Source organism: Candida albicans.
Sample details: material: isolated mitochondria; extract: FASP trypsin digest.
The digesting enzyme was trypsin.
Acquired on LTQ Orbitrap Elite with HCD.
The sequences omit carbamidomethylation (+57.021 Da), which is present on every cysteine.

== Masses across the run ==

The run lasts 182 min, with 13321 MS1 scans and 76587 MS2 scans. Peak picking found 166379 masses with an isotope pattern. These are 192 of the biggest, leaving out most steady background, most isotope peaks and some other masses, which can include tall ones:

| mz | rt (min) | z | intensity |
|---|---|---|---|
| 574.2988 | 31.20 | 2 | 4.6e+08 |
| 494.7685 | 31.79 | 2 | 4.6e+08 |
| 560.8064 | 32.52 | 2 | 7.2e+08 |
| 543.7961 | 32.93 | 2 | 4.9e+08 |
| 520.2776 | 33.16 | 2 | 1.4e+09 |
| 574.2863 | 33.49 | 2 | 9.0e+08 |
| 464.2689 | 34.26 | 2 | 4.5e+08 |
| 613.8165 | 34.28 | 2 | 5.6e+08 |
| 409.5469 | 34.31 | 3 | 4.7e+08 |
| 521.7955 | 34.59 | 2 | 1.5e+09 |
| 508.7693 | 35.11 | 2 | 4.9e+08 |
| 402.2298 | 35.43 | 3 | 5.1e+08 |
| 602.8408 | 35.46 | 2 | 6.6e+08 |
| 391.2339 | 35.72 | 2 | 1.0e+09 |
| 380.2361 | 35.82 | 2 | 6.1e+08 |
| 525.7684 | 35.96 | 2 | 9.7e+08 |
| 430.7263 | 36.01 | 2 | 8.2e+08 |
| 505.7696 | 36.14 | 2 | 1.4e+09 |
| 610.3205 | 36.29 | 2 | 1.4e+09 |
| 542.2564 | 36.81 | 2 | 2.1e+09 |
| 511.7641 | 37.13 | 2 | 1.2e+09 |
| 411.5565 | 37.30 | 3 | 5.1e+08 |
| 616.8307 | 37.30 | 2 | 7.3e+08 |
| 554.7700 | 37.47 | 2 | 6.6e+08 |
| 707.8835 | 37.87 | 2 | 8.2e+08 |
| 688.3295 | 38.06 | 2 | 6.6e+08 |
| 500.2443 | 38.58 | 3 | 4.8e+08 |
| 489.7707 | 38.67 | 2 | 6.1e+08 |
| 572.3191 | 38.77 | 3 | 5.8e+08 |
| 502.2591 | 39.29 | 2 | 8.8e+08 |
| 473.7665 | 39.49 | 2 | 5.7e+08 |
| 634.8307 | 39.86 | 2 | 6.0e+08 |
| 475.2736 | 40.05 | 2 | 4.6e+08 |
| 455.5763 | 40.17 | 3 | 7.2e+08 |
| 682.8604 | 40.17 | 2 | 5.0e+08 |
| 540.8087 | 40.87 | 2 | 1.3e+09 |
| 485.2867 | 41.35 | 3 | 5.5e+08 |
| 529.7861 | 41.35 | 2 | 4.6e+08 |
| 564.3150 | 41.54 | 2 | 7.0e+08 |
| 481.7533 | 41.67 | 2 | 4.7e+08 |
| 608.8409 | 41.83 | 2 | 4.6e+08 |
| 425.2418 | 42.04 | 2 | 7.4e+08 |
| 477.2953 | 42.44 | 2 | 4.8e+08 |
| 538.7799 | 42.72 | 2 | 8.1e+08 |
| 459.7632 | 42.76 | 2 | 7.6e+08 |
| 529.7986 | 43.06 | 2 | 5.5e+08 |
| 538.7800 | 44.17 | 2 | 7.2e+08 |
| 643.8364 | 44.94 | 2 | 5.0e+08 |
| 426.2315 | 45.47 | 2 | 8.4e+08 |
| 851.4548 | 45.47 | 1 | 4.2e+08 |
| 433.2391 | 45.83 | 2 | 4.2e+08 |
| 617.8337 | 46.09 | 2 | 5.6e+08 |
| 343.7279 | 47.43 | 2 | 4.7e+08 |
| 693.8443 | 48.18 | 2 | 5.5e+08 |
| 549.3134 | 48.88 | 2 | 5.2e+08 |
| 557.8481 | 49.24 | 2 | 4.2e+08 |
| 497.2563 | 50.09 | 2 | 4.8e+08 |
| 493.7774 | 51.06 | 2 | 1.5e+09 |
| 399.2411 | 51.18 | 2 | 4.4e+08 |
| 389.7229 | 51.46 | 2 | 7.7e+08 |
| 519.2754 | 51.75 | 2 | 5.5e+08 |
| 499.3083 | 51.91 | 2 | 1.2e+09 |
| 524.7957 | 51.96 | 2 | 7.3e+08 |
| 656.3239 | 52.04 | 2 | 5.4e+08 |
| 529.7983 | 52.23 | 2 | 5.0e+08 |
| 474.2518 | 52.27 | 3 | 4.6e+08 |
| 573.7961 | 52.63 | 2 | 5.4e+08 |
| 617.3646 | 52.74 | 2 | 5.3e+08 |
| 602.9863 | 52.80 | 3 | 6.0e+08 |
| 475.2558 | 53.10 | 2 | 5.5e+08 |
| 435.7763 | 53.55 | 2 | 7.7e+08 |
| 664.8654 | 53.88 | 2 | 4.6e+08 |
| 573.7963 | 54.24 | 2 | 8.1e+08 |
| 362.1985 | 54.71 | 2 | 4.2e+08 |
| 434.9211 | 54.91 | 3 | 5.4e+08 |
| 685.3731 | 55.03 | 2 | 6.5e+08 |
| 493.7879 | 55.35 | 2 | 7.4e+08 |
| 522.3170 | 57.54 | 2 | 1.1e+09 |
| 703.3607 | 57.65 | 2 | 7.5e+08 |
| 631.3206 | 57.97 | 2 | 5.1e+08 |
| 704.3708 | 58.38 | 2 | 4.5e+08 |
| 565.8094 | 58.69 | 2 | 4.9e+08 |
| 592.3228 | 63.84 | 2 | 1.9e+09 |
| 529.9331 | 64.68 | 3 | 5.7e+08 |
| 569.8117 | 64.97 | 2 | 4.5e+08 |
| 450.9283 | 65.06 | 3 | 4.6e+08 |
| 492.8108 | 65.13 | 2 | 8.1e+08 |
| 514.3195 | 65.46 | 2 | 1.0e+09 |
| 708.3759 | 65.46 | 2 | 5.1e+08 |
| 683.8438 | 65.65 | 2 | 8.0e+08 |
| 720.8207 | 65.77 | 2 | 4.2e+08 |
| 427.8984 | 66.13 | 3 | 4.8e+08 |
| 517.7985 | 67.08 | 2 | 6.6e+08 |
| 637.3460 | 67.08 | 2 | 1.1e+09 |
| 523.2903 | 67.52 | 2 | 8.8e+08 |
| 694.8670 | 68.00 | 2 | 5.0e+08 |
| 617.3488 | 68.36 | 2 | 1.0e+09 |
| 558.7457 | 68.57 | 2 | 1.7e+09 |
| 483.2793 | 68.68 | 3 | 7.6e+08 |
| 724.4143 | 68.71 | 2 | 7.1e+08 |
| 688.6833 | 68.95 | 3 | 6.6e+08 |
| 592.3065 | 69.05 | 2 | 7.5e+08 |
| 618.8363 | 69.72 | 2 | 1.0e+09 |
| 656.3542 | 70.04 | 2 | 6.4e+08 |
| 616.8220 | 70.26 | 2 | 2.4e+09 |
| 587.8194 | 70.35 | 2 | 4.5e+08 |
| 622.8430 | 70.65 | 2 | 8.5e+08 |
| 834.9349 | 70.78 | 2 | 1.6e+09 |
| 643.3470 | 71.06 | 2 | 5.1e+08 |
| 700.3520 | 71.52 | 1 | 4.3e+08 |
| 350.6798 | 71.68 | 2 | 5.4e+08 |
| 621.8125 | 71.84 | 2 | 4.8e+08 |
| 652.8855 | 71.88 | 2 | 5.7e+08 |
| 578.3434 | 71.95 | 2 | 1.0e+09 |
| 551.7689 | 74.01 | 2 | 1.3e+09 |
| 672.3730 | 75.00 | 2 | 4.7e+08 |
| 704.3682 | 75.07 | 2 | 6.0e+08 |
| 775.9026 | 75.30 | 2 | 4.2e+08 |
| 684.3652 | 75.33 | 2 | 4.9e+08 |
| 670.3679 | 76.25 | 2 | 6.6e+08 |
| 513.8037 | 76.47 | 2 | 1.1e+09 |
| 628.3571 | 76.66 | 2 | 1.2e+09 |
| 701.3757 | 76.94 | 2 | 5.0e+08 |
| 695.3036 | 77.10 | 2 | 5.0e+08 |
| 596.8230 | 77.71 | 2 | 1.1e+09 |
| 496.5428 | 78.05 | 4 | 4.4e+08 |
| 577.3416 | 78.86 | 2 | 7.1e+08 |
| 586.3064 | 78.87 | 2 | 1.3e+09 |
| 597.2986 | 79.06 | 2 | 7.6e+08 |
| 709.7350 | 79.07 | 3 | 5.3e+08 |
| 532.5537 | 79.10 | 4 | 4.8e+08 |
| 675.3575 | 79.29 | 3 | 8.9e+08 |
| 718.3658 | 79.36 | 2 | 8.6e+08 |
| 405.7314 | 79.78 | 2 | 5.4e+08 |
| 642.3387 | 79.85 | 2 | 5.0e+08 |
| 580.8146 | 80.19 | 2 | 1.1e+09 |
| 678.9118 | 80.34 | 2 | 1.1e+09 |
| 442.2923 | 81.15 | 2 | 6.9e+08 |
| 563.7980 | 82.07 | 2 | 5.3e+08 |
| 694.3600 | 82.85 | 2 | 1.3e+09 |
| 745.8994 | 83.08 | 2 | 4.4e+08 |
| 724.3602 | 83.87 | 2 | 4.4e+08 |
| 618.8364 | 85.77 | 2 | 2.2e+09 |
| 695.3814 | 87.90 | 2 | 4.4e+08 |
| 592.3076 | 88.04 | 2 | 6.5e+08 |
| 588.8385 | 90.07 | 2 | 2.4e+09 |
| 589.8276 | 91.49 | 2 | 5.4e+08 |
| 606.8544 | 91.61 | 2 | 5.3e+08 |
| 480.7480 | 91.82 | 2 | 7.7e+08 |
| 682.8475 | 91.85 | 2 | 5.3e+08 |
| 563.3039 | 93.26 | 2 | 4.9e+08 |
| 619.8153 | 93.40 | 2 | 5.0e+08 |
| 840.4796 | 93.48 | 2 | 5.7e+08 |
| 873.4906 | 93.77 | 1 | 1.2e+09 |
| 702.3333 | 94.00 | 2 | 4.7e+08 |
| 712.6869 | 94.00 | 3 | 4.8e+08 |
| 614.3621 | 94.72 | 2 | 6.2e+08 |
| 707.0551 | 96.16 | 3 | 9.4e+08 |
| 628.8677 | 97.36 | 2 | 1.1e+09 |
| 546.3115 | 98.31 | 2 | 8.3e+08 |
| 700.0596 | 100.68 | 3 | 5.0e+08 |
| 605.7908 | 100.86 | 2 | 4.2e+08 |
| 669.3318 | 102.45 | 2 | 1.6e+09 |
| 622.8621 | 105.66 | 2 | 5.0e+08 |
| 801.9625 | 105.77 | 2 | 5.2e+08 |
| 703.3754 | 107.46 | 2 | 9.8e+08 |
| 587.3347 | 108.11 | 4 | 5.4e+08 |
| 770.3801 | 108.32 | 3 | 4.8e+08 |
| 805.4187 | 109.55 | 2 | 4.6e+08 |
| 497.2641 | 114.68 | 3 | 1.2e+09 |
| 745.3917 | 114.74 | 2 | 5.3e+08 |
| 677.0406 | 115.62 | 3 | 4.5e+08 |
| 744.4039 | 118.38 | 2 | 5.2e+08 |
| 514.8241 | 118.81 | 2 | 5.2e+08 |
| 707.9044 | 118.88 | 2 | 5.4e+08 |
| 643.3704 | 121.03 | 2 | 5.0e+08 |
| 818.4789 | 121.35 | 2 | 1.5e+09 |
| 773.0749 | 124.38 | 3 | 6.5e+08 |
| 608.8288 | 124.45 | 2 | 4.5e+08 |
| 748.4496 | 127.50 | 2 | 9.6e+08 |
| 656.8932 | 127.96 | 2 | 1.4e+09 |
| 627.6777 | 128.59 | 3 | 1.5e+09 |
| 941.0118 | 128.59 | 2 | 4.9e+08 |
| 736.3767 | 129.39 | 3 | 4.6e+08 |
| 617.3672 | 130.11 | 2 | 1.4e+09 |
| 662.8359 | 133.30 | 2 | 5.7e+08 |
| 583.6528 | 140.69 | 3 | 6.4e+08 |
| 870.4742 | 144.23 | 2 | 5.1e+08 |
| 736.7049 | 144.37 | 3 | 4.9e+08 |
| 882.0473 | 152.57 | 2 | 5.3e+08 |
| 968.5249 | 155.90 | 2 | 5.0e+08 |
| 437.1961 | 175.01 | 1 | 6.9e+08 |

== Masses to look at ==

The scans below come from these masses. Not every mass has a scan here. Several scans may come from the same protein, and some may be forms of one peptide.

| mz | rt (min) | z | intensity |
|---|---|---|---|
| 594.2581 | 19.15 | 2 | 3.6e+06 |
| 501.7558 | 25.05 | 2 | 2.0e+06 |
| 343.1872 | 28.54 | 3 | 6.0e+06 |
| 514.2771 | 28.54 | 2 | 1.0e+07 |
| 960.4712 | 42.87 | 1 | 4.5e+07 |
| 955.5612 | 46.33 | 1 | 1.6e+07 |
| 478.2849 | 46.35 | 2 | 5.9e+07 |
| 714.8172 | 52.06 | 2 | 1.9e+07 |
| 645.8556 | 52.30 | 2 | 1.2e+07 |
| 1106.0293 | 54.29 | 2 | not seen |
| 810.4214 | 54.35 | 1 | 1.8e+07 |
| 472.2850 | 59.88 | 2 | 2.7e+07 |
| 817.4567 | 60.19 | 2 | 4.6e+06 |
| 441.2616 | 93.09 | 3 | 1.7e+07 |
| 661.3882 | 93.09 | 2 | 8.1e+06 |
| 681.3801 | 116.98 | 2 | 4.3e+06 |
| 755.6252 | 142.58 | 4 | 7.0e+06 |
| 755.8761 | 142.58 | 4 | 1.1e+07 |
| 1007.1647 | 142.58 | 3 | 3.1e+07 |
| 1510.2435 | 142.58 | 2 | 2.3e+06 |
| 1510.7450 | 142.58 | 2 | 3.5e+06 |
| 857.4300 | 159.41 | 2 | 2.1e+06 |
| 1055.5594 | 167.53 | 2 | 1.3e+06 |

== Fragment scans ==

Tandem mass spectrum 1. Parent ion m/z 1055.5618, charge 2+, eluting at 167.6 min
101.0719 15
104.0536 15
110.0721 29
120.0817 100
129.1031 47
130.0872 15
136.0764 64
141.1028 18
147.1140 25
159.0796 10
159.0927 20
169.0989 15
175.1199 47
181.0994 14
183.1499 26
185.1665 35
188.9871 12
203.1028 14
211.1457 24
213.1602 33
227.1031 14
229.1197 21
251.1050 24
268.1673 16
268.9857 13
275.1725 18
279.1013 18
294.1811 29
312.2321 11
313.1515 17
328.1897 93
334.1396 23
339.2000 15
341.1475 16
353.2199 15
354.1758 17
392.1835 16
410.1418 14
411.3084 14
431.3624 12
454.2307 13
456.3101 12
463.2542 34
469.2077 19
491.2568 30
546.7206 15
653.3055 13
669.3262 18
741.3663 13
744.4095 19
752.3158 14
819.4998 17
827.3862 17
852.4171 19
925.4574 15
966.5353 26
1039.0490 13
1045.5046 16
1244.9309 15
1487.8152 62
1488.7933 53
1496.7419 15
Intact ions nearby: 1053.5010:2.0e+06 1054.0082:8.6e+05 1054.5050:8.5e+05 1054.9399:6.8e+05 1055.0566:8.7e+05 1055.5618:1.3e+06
Fragment ions: 101.0719 immonium Q, 104.0536 immonium M, 120.0817 immonium F, 129.1031 y1-H2O, 130.0872 y1-NH3, 136.0764 immonium Y, 147.1140 y1, 185.1665 a2, 213.1602 b2, 294.1811 y2, 328.1897 b3, 354.1758 internal PAGQ, 392.1835 y3-NH3, 410.1418 internal DYM, 463.2542 a4, 469.2077 internal PAGQD, 491.2568 b4, 744.4095 y14(2+), 819.4998 y7, 1487.8152 y14
What it could be:
* VIDYMPAGQDSLALLIDFK isolated at M+1 (0.80)
From: SEC14 homolog 3 (PDR16, A0A1D8PD50), if the peptide is right

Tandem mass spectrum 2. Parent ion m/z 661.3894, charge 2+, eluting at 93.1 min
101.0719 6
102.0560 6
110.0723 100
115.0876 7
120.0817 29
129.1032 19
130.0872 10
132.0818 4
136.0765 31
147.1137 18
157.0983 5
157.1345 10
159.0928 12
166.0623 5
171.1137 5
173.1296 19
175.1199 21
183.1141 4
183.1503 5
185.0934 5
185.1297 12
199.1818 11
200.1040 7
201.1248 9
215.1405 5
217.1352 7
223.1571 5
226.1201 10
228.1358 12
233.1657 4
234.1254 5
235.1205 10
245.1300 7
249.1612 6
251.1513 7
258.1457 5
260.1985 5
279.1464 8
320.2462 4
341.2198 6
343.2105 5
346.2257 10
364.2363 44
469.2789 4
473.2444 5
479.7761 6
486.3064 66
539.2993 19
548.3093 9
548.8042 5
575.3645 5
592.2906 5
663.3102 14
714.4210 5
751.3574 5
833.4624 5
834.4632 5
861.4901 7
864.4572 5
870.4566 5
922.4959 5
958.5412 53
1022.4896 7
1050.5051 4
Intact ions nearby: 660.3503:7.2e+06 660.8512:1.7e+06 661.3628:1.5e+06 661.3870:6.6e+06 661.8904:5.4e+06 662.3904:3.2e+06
Fragment ions: 110.0723 immonium H, 120.0817 immonium F, 175.1199 y1, 199.1818 a2, 215.1405 internal LT, 217.1352 internal PF-CO, 223.1571 internal IH-CO, 235.1205 internal HP, 245.1300 internal PF, 251.1513 internal IH, 346.2257 b3-H2O, 364.2363 b3, 469.2789 y4-NH3, 473.2444 internal PFID, 479.7761 y8(2+), 486.3064 y4, 539.2993 y9-H2O(2+), 548.3093 y9(2+), 714.4210 y6, 861.4901 y7, 958.5412 y8
What it could be:
* IIHPFIDPLTR (0.99)
From: SEC14 homolog 3 (PDR16, A0A1D8PD50)

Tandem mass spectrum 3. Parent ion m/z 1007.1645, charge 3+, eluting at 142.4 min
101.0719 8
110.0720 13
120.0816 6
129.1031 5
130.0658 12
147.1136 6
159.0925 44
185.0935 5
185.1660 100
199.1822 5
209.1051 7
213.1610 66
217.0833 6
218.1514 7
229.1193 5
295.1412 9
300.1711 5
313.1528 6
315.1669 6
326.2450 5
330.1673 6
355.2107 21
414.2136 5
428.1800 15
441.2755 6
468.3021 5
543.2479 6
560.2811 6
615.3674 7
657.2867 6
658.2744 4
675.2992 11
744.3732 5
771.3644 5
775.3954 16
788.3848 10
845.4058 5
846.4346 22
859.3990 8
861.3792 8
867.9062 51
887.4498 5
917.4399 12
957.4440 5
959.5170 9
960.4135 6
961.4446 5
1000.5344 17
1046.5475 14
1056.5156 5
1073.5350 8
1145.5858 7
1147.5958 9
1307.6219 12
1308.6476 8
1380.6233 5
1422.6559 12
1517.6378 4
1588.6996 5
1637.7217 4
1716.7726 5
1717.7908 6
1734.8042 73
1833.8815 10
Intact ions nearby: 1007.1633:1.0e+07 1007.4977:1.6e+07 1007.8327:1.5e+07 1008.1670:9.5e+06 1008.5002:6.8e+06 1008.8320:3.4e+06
Fragment ions: 101.0719 immonium Q, 110.0720 immonium H, 120.0816 immonium F, 129.1031 y1-H2O, 147.1136 y1, 159.0925 immonium W, 185.0935 internal PS, 185.1660 a2, 209.1051 internal HA, 213.1610 b2, 217.0833 internal DT, 218.1514 y2, 229.1193 internal LD, 295.1412 internal PSQ-H2O, 300.1711 internal LW, 313.1528 internal PSQ, 315.1669 internal SNL, 326.2450 b3, 330.1673 internal LDT, 355.2107 y3, 414.2136 internal NLW, 428.1800 internal PSQD, 441.2755 b4, 615.3674 y5, 775.3954 y6, 846.4346 y7, 859.3990 y15-NH3(2+), 867.9062 y15(2+), 887.4498 b9, 917.4399 y16(2+), 959.5170 y8, 1000.5344 b10, 1046.5475 y9, 1147.5958 y10, 1307.6219 y11, 1422.6559 y12, 1717.7908 y15-NH3, 1734.8042 y15, 1833.8815 y16
What it could be:
* VILDTGSSNLWVPSQDCTSLACFLHAK (0.99)
From: Aspartate protease (APR1, Q59U59)

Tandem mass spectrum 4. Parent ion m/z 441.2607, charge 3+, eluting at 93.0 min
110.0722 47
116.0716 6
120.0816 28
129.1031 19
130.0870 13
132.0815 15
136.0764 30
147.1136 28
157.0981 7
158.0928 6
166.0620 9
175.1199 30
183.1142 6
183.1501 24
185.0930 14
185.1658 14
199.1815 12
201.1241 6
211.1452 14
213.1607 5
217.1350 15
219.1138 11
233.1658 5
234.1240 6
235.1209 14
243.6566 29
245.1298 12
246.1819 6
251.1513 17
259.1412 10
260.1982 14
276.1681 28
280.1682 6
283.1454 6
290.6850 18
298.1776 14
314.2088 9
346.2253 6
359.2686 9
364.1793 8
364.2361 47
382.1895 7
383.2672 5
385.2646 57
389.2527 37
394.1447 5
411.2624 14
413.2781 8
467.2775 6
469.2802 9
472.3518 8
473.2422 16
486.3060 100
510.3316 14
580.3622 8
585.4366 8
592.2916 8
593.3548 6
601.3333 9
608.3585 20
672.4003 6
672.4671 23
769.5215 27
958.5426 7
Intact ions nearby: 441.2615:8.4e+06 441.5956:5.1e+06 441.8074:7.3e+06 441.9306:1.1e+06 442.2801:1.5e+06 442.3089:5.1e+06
The same neutral mass as scan 2, at another charge and at about the same time. Shared peaks include scan 2's b3, y1, y4 and y8.
Fragment ions: 110.0722 immonium H, 120.0816 immonium F, 158.0928 y1-NH3, 175.1199 y1, 199.1815 a2, 217.1350 internal PF-CO, 235.1209 internal HP, 243.6566 y4(2+), 245.1298 internal PF, 251.1513 internal IH, 259.1412 y2-NH3, 276.1681 y2, 346.2253 b3-H2O, 364.2361 b3, 382.1895 internal HPF, 389.2527 y3, 469.2802 y4-NH3, 473.2422 internal PFID, 486.3060 y4, 580.3622 a5, 601.3333 y5, 608.3585 b5, 958.5426 y8
What it could be:
* IIHPFIDPLTR (0.95)
From: SEC14 homolog 3 (PDR16, A0A1D8PD50)
Further peaks fit a co-eluting peptide: IPSIIVLK/2 at m/z 441.81, with 147.1136 y1, 211.1452 b2, 260.1982 y2, 298.1776 b3, 359.2686 y3, 411.2624 b4, 472.3518 y4, 585.4366 y5, 672.4671 y6, 769.5215 y7

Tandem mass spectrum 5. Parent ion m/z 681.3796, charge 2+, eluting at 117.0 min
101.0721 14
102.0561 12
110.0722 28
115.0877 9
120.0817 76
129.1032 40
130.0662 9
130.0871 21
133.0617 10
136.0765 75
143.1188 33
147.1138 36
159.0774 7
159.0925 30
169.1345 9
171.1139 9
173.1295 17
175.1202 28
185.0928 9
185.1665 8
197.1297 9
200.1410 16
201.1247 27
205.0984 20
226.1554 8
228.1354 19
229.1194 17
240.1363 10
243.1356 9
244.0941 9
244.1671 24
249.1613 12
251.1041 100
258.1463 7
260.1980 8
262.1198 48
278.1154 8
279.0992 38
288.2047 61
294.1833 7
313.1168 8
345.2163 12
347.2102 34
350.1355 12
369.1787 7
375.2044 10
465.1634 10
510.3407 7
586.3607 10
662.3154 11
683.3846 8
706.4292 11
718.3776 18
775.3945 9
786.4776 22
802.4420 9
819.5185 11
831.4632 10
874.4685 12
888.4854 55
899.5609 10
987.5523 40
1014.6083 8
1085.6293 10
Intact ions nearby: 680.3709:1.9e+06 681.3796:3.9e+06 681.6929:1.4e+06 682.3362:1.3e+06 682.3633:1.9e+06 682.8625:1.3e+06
Fragment ions: 102.0561 immonium E, 120.0817 immonium F, 175.1202 y1, 205.0984 b2, 228.1354 internal GGI, 240.1363 internal GLS-H2O, 258.1463 internal GLS, 262.1198 b3, 288.2047 y2, 347.2102 a4, 375.2044 b4, 718.3776 y6, 831.4632 y7, 888.4854 y8, 987.5523 y9
What it could be:
* FGGIVGLSEVDLR (0.99)
From: SEC14 homolog 3 (PDR16, A0A1D8PD50)

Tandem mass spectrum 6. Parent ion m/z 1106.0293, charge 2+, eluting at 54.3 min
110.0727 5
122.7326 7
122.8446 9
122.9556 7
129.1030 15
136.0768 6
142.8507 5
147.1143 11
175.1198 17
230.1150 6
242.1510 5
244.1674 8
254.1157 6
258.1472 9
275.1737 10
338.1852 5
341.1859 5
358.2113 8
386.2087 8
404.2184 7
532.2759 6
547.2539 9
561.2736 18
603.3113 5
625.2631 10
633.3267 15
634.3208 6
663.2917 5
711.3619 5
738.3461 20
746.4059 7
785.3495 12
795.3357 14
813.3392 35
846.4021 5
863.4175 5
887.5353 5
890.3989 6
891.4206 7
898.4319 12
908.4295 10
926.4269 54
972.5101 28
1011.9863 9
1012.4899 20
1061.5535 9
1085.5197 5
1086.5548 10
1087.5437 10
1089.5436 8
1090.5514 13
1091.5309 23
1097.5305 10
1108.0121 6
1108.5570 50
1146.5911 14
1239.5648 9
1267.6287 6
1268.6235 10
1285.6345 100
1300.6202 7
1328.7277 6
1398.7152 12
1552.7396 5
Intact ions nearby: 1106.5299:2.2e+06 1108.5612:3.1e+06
Fragment ions: 110.0727 immonium H, 129.1030 y1-H2O, 147.1143 y1, 230.1150 internal TQ, 258.1472 a3, 275.1737 y2, 338.1852 internal SHI, 386.2087 y3-H2O, 404.2184 y3, 532.2759 y4, 625.2631 internal PSSESH, 633.3267 y5, 634.3208 y11-H2O(2+), 746.4059 y6, 785.3495 a8, 795.3357 b8-H2O, 813.3392 b8, 898.4319 a9, 908.4295 b9-H2O, 926.4269 b9, 972.5101 y8, 1011.9863 y18(2+), 1012.4899 y18(2+)+i, 1097.5305 prec-NH3(2+), 1239.5648 b12, 1267.6287 y11-H2O, 1268.6235 y11-NH3, 1285.6345 y11, 1398.7152 y12
What it could be:
* STPSSESHIPSEPELTQEQK (0.99)
From: SEC14 homolog 3 (PDR16, A0A1D8PD50)

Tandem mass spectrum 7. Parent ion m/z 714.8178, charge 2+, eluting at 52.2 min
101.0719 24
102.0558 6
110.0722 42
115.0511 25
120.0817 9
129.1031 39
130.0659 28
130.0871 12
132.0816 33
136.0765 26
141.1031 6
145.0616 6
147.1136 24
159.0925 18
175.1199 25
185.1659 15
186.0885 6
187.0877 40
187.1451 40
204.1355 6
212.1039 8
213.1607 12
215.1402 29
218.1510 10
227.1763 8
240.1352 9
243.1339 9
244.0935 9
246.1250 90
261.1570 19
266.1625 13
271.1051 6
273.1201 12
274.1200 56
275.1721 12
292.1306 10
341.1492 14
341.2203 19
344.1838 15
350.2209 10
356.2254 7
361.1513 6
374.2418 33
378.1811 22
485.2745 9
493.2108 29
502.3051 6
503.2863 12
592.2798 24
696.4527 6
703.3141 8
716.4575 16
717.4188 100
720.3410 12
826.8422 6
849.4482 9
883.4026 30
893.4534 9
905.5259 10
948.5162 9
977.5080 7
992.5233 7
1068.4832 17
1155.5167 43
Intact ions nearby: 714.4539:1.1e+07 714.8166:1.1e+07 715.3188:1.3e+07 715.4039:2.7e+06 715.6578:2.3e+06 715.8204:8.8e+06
Fragment ions: 101.0719 immonium Q, 129.1031 y1-H2O, 130.0871 y1-NH3, 136.0765 immonium Y, 147.1136 y1, 159.0925 immonium W, 218.1510 y2, 246.1250 a2, 273.1201 internal SGQ, 274.1200 b2, 361.1513 b3, 378.1811 y3, 493.2108 y4, 592.2798 y5, 703.3141 y6-NH3, 720.3410 y6, 883.4026 y7, 1068.4832 y9, 1155.5167 y10
What it could be:
* SWSGQYQVDCAK (0.99)
From: Aspartate protease (APR1, Q59U59)

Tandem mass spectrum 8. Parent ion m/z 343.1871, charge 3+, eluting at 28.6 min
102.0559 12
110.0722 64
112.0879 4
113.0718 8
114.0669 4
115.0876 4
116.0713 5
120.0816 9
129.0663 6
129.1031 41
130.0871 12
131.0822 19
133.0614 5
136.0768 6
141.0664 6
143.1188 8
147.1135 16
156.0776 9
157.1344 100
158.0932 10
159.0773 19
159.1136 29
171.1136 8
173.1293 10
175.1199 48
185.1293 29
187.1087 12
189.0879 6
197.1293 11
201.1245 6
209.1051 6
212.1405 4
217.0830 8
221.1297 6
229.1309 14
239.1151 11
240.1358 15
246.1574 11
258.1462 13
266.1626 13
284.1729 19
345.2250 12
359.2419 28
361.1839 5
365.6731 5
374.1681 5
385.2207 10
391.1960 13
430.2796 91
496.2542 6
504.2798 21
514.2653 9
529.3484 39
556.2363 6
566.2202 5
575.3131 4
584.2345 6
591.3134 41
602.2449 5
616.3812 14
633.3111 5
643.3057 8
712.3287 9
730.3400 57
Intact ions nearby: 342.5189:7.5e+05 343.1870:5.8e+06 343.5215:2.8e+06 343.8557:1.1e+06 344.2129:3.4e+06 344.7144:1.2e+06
Fragment ions: 102.0559 immonium E, 110.0722 immonium H, 129.1031 y1-H2O, 130.0871 y1-NH3, 147.1135 y1, 157.1344 a2, 185.1293 b2, 266.1626 y2-H2O, 284.1729 y2, 365.6731 y6(2+), 385.2207 y3, 496.2542 y4-H2O, 514.2653 y4, 643.3057 y5, 712.3287 y6-H2O, 730.3400 y6
What it could be:
* IAISEETHK (0.99)
From: SEC14 homolog 3 (PDR16, A0A1D8PD50)

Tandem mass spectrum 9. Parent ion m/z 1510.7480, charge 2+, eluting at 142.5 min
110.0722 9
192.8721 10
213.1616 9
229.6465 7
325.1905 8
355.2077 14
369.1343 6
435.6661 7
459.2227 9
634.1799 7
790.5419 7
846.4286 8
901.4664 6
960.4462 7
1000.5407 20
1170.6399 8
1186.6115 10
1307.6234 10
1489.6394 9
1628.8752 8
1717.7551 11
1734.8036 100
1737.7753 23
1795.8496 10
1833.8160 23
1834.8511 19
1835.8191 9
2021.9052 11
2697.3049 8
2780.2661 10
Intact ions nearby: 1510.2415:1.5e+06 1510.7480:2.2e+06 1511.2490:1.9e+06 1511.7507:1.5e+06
Fragment ions: 110.0722 immonium H, 213.1616 b2, 355.2077 y3, 846.4286 y7, 1000.5407 b10, 1186.6115 b11, 1307.6234 y11, 1717.7551 y15-NH3, 1734.8036 y15
What it could be:
* VILDTGSSNLWVPSQDCTSLACFLHAK isolated at M+1 (0.90)
From: Aspartate protease (APR1, Q59U59)

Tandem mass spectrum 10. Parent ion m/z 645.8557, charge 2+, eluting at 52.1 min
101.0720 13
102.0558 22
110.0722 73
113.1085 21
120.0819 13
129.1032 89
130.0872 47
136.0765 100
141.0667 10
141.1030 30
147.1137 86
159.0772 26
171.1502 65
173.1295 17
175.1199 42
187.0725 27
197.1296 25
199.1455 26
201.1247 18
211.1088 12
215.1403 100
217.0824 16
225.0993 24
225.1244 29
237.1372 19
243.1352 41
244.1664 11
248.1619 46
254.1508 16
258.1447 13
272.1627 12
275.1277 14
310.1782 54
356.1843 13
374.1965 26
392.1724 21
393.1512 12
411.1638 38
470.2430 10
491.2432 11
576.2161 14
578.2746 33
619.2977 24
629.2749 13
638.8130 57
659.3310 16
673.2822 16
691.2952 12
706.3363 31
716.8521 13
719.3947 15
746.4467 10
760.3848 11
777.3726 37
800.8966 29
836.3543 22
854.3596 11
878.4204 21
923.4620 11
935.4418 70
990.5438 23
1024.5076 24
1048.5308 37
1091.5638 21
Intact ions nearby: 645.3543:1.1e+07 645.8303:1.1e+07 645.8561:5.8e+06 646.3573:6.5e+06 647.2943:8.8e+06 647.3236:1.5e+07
Fragment ions: 102.0558 immonium E, 129.1032 y1-H2O, 130.0872 y1-NH3, 147.1137 y1, 159.0772 a2, 187.0725 b2, 248.1619 y2, 272.1627 a3, 719.3947 y6, 990.5438 y9
What it could be:
* GEISAIKDIDTK isolated at M+1 (0.60)
From: ATP synthase assembly factor FMC1, mitochondrial (CAALFM_C109620CA, Q5APE0), if the peptide is right

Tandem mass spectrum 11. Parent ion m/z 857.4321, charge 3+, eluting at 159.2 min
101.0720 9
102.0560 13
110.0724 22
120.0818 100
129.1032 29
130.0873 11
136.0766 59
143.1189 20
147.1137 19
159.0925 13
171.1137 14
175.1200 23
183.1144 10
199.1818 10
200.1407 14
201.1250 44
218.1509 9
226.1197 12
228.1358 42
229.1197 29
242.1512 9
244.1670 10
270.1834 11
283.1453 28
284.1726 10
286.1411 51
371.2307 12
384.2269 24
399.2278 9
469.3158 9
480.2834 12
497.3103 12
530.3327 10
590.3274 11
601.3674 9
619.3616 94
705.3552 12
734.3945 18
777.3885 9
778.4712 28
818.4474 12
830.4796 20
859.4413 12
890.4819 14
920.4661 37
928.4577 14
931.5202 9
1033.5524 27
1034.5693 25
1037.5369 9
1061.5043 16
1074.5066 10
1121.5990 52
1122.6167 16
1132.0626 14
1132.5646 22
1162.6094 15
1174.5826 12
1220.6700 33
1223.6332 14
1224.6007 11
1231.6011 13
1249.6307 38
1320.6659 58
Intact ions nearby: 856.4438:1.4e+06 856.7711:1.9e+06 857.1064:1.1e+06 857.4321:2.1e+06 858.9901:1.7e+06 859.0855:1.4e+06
Fragment ions: 102.0560 immonium E, 110.0724 immonium H, 120.0818 immonium F, 129.1032 y1-H2O, 130.0873 y1-NH3, 136.0766 immonium Y, 147.1137 y1, 159.0925 immonium W, 183.1144 b2-NH3, 200.1407 b2, 228.1358 internal GIG, 284.1726 y2, 286.1411 internal LGD, 777.3885 b6, 890.4819 b7, 1037.5369 b8, 1061.5043 y9, 1174.5826 y10, 1223.6332 b10, 1231.6011 y11
What it could be:
* KAYWEVLFEGIGLGDEYAELHK isolated at M+3 (0.90)
From: Aspartate protease (APR1, Q59U59)

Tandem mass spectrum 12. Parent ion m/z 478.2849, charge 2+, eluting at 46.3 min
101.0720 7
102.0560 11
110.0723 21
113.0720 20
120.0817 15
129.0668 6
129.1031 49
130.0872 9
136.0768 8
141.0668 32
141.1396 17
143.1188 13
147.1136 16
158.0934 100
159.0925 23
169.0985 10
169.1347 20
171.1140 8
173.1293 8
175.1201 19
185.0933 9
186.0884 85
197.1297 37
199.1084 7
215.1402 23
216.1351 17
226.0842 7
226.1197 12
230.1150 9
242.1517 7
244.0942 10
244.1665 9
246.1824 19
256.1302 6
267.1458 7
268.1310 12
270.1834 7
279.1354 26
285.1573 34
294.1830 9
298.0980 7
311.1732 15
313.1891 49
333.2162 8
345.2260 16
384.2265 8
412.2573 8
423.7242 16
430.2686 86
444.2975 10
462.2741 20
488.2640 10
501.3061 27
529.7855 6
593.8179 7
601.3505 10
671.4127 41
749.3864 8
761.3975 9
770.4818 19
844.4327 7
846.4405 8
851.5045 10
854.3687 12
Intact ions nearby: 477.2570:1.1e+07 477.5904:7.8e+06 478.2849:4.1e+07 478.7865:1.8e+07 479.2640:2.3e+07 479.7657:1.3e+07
Fragment ions: 158.0934 a2, 186.0884 b2, 242.1517 y5-H2O(2+), 246.1824 y2, 256.1302 internal APS, 267.1458 b3-H2O, 268.1310 b3-NH3, 270.1834 internal VGL, 285.1573 b3, 313.1891 internal PSK, 333.2162 y3, 384.2265 internal APSK, 412.2573 y4-H2O, 430.2686 y4, 501.3061 y5, 671.4127 y7, 770.4818 y8
What it could be:
* NAVGLAPSKV (0.99)
From: Aspartate protease (APR1, Q59U59)

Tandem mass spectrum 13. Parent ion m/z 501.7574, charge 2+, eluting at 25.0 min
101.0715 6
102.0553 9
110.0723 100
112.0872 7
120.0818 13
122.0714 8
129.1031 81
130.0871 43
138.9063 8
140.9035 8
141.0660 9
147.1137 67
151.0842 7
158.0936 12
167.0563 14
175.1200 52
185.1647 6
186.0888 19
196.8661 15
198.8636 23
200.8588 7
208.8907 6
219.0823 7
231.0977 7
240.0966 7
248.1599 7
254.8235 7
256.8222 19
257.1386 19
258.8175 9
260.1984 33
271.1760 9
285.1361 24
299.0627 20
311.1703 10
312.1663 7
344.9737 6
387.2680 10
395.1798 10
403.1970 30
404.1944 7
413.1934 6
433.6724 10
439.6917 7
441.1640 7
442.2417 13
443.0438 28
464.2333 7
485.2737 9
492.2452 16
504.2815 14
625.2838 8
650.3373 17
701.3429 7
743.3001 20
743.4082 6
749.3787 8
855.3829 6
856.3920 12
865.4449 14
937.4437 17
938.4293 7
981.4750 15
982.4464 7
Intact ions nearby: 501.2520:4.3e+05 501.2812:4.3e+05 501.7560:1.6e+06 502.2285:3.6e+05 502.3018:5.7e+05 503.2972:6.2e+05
Fragment ions: 101.0715 immonium Q, 110.0723 immonium H, 120.0818 immonium F, 129.1031 y1-H2O, 130.0871 y1-NH3, 147.1137 y1, 257.1386 a2, 260.1984 y2, 285.1361 b2, 395.1798 b3-H2O, 404.1944 internal FQQ, 413.1934 b3, 701.3429 y6-NH3, 856.3920 b7, 865.4449 y7
What it could be:
* HFQQSDLK (0.99)
From: SEC14 homolog 3 (PDR16, A0A1D8PD50)

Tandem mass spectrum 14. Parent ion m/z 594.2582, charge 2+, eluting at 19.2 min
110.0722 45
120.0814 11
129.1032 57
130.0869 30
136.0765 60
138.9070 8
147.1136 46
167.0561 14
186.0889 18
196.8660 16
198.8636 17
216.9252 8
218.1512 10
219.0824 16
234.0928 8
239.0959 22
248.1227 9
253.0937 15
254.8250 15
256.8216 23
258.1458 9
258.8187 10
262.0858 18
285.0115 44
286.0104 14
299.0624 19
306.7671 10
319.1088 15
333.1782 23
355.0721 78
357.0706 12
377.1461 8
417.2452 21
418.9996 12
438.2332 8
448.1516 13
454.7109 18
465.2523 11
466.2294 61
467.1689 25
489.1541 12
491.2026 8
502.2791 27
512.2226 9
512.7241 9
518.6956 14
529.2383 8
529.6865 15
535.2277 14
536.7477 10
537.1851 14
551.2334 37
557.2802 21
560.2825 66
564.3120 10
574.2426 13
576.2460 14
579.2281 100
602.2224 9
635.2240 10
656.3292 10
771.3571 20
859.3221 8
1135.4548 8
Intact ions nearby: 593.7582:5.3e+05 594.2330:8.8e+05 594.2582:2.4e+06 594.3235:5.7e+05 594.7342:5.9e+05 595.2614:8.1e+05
Fragment ions: 110.0722 immonium H, 129.1032 y1-H2O, 130.0869 y1-NH3, 136.0765 immonium Y, 147.1136 y1, 454.7109 y8(2+), 512.2226 y9(2+), 512.7241 y9(2+)+i, 602.2224 b5, 656.3292 y6, 771.3571 y7, 859.3221 b8-H2O
What it could be:
* YDHDASSTYK isolated at M+1 (0.95)
From: Aspartate protease (APR1, Q59U59)

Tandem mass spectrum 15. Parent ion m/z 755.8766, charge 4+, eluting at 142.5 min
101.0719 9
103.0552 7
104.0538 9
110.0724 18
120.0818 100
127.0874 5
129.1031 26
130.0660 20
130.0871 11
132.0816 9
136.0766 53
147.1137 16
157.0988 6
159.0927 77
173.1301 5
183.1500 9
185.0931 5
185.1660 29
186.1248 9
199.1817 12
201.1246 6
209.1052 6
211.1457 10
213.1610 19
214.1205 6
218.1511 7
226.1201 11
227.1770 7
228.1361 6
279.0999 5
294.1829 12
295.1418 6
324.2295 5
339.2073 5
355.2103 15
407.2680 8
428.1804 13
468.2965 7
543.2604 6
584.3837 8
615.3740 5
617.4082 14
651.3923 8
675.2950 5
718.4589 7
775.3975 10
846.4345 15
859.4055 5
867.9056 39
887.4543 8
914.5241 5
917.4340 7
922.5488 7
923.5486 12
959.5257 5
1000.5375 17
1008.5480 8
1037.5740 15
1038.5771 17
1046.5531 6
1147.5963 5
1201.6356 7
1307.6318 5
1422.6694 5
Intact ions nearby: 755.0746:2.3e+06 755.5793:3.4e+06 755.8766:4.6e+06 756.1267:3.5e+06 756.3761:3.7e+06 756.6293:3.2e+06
Fragment ions: 101.0719 immonium Q, 110.0724 immonium H, 120.0818 immonium F, 129.1031 y1-H2O, 130.0871 y1-NH3, 147.1137 y1, 157.0988 internal PS-CO, 159.0927 immonium W, 185.0931 internal PS, 185.1660 a2, 199.1817 internal IL-CO, 201.1246 y2-NH3, 209.1052 internal HA, 213.1610 b2, 218.1511 y2, 227.1770 internal IL, 228.1361 internal NL, 355.2103 y3, 428.1804 internal PSQD, 468.2965 y4, 775.3975 y6, 846.4345 y7, 867.9056 y15(2+), 887.4543 b9, 917.4340 y16(2+), 959.5257 y8, 1000.5375 b10, 1046.5531 y9, 1147.5963 y10, 1307.6318 y11, 1422.6694 y12
What it could be:
* VILDTGSSNLWVPSQDCTSLACFLHAK isolated at M+1 (0.99)
From: Aspartate protease (APR1, Q59U59)

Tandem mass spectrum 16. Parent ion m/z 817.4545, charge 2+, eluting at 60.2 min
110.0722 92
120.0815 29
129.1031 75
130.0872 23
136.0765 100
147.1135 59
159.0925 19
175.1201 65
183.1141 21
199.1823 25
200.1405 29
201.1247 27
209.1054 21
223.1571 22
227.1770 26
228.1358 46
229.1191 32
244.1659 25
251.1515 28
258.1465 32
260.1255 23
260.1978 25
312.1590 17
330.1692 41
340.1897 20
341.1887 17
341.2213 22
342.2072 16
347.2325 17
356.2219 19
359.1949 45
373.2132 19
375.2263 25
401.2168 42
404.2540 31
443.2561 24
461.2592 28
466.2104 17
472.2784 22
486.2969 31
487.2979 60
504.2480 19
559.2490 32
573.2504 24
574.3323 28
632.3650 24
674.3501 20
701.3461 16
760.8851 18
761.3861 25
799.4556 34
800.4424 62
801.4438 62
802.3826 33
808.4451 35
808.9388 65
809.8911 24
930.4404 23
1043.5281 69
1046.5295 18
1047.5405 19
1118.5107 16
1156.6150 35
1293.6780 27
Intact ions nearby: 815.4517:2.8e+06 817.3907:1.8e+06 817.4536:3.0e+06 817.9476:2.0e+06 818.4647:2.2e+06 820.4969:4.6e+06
Fragment ions: 110.0722 immonium H, 136.0765 immonium Y, 175.1201 y1, 200.1405 a2, 228.1358 b2, 341.2213 b3, 401.2168 y3, 461.2592 b4-NH3, 574.3323 b5-NH3, 701.3461 y5, 802.3826 y6, 808.4451 prec-H2O(2+), 808.9388 prec-NH3(2+), 930.4404 y7, 1043.5281 y8, 1156.6150 y9, 1293.6780 y10
What it could be:
* QVLHILQTHYPER (0.90)
From: SEC14 homolog 3 (PDR16, A0A1D8PD50)

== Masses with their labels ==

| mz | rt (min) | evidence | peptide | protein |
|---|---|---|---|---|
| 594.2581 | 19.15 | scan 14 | YDHDASSTYK isolated at M+1 | APR1 |
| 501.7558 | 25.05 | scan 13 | HFQQSDLK | PDR16 |
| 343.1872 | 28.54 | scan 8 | IAISEETHK | PDR16 |
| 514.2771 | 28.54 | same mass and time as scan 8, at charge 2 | IAISEETHK | PDR16 |
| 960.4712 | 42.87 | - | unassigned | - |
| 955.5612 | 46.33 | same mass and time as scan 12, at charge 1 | NAVGLAPSKV | APR1 |
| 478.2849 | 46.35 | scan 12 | NAVGLAPSKV | APR1 |
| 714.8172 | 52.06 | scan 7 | SWSGQYQVDCAK | APR1 |
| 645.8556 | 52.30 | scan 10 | GEISAIKDIDTK isolated at M+1 (uncertain) | ATP synthase assembly factor FMC1, mitochondrial (Q5APE0), if the peptide is right |
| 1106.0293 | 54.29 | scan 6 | STPSSESHIPSEPELTQEQK | PDR16 |
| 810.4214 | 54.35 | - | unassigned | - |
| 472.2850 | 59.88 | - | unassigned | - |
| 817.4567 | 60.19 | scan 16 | QVLHILQTHYPER | PDR16 |
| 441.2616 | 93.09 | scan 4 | IIHPFIDPLTR | PDR16 |
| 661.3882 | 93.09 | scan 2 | IIHPFIDPLTR | PDR16 |
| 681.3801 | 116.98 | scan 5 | FGGIVGLSEVDLR | PDR16 |
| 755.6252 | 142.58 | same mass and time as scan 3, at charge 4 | VILDTGSSNLWVPSQDCTSLACFLHAK | APR1 |
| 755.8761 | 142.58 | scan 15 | VILDTGSSNLWVPSQDCTSLACFLHAK isolated at M+1 | APR1 |
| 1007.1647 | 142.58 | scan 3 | VILDTGSSNLWVPSQDCTSLACFLHAK | APR1 |
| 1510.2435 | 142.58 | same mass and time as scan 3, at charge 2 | VILDTGSSNLWVPSQDCTSLACFLHAK | APR1 |
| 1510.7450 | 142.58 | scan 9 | VILDTGSSNLWVPSQDCTSLACFLHAK isolated at M+1 | APR1 |
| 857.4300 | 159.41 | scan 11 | KAYWEVLFEGIGLGDEYAELHK isolated at M+3 | APR1 |
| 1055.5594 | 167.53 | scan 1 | VIDYMPAGQDSLALLIDFK isolated at M+1 (uncertain) | PDR16, if the peptide is right |

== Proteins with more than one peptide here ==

- Scans 2, 4, 5, 6, 8, 13 and 16: 6 peptides of SEC14 homolog 3 (PDR16, A0A1D8PD50). These scans cover residues 51-70, 79-95, 246-258, 277-287 and 344-356 of its 369 residues. Scan 1 may belong here too.
- Scans 3, 7, 9, 11, 12, 14 and 15: 5 peptides of Aspartate protease (APR1, Q59U59). These scans cover residues 119-155, 280-301, 332-343 and 410-419 of its 419 residues.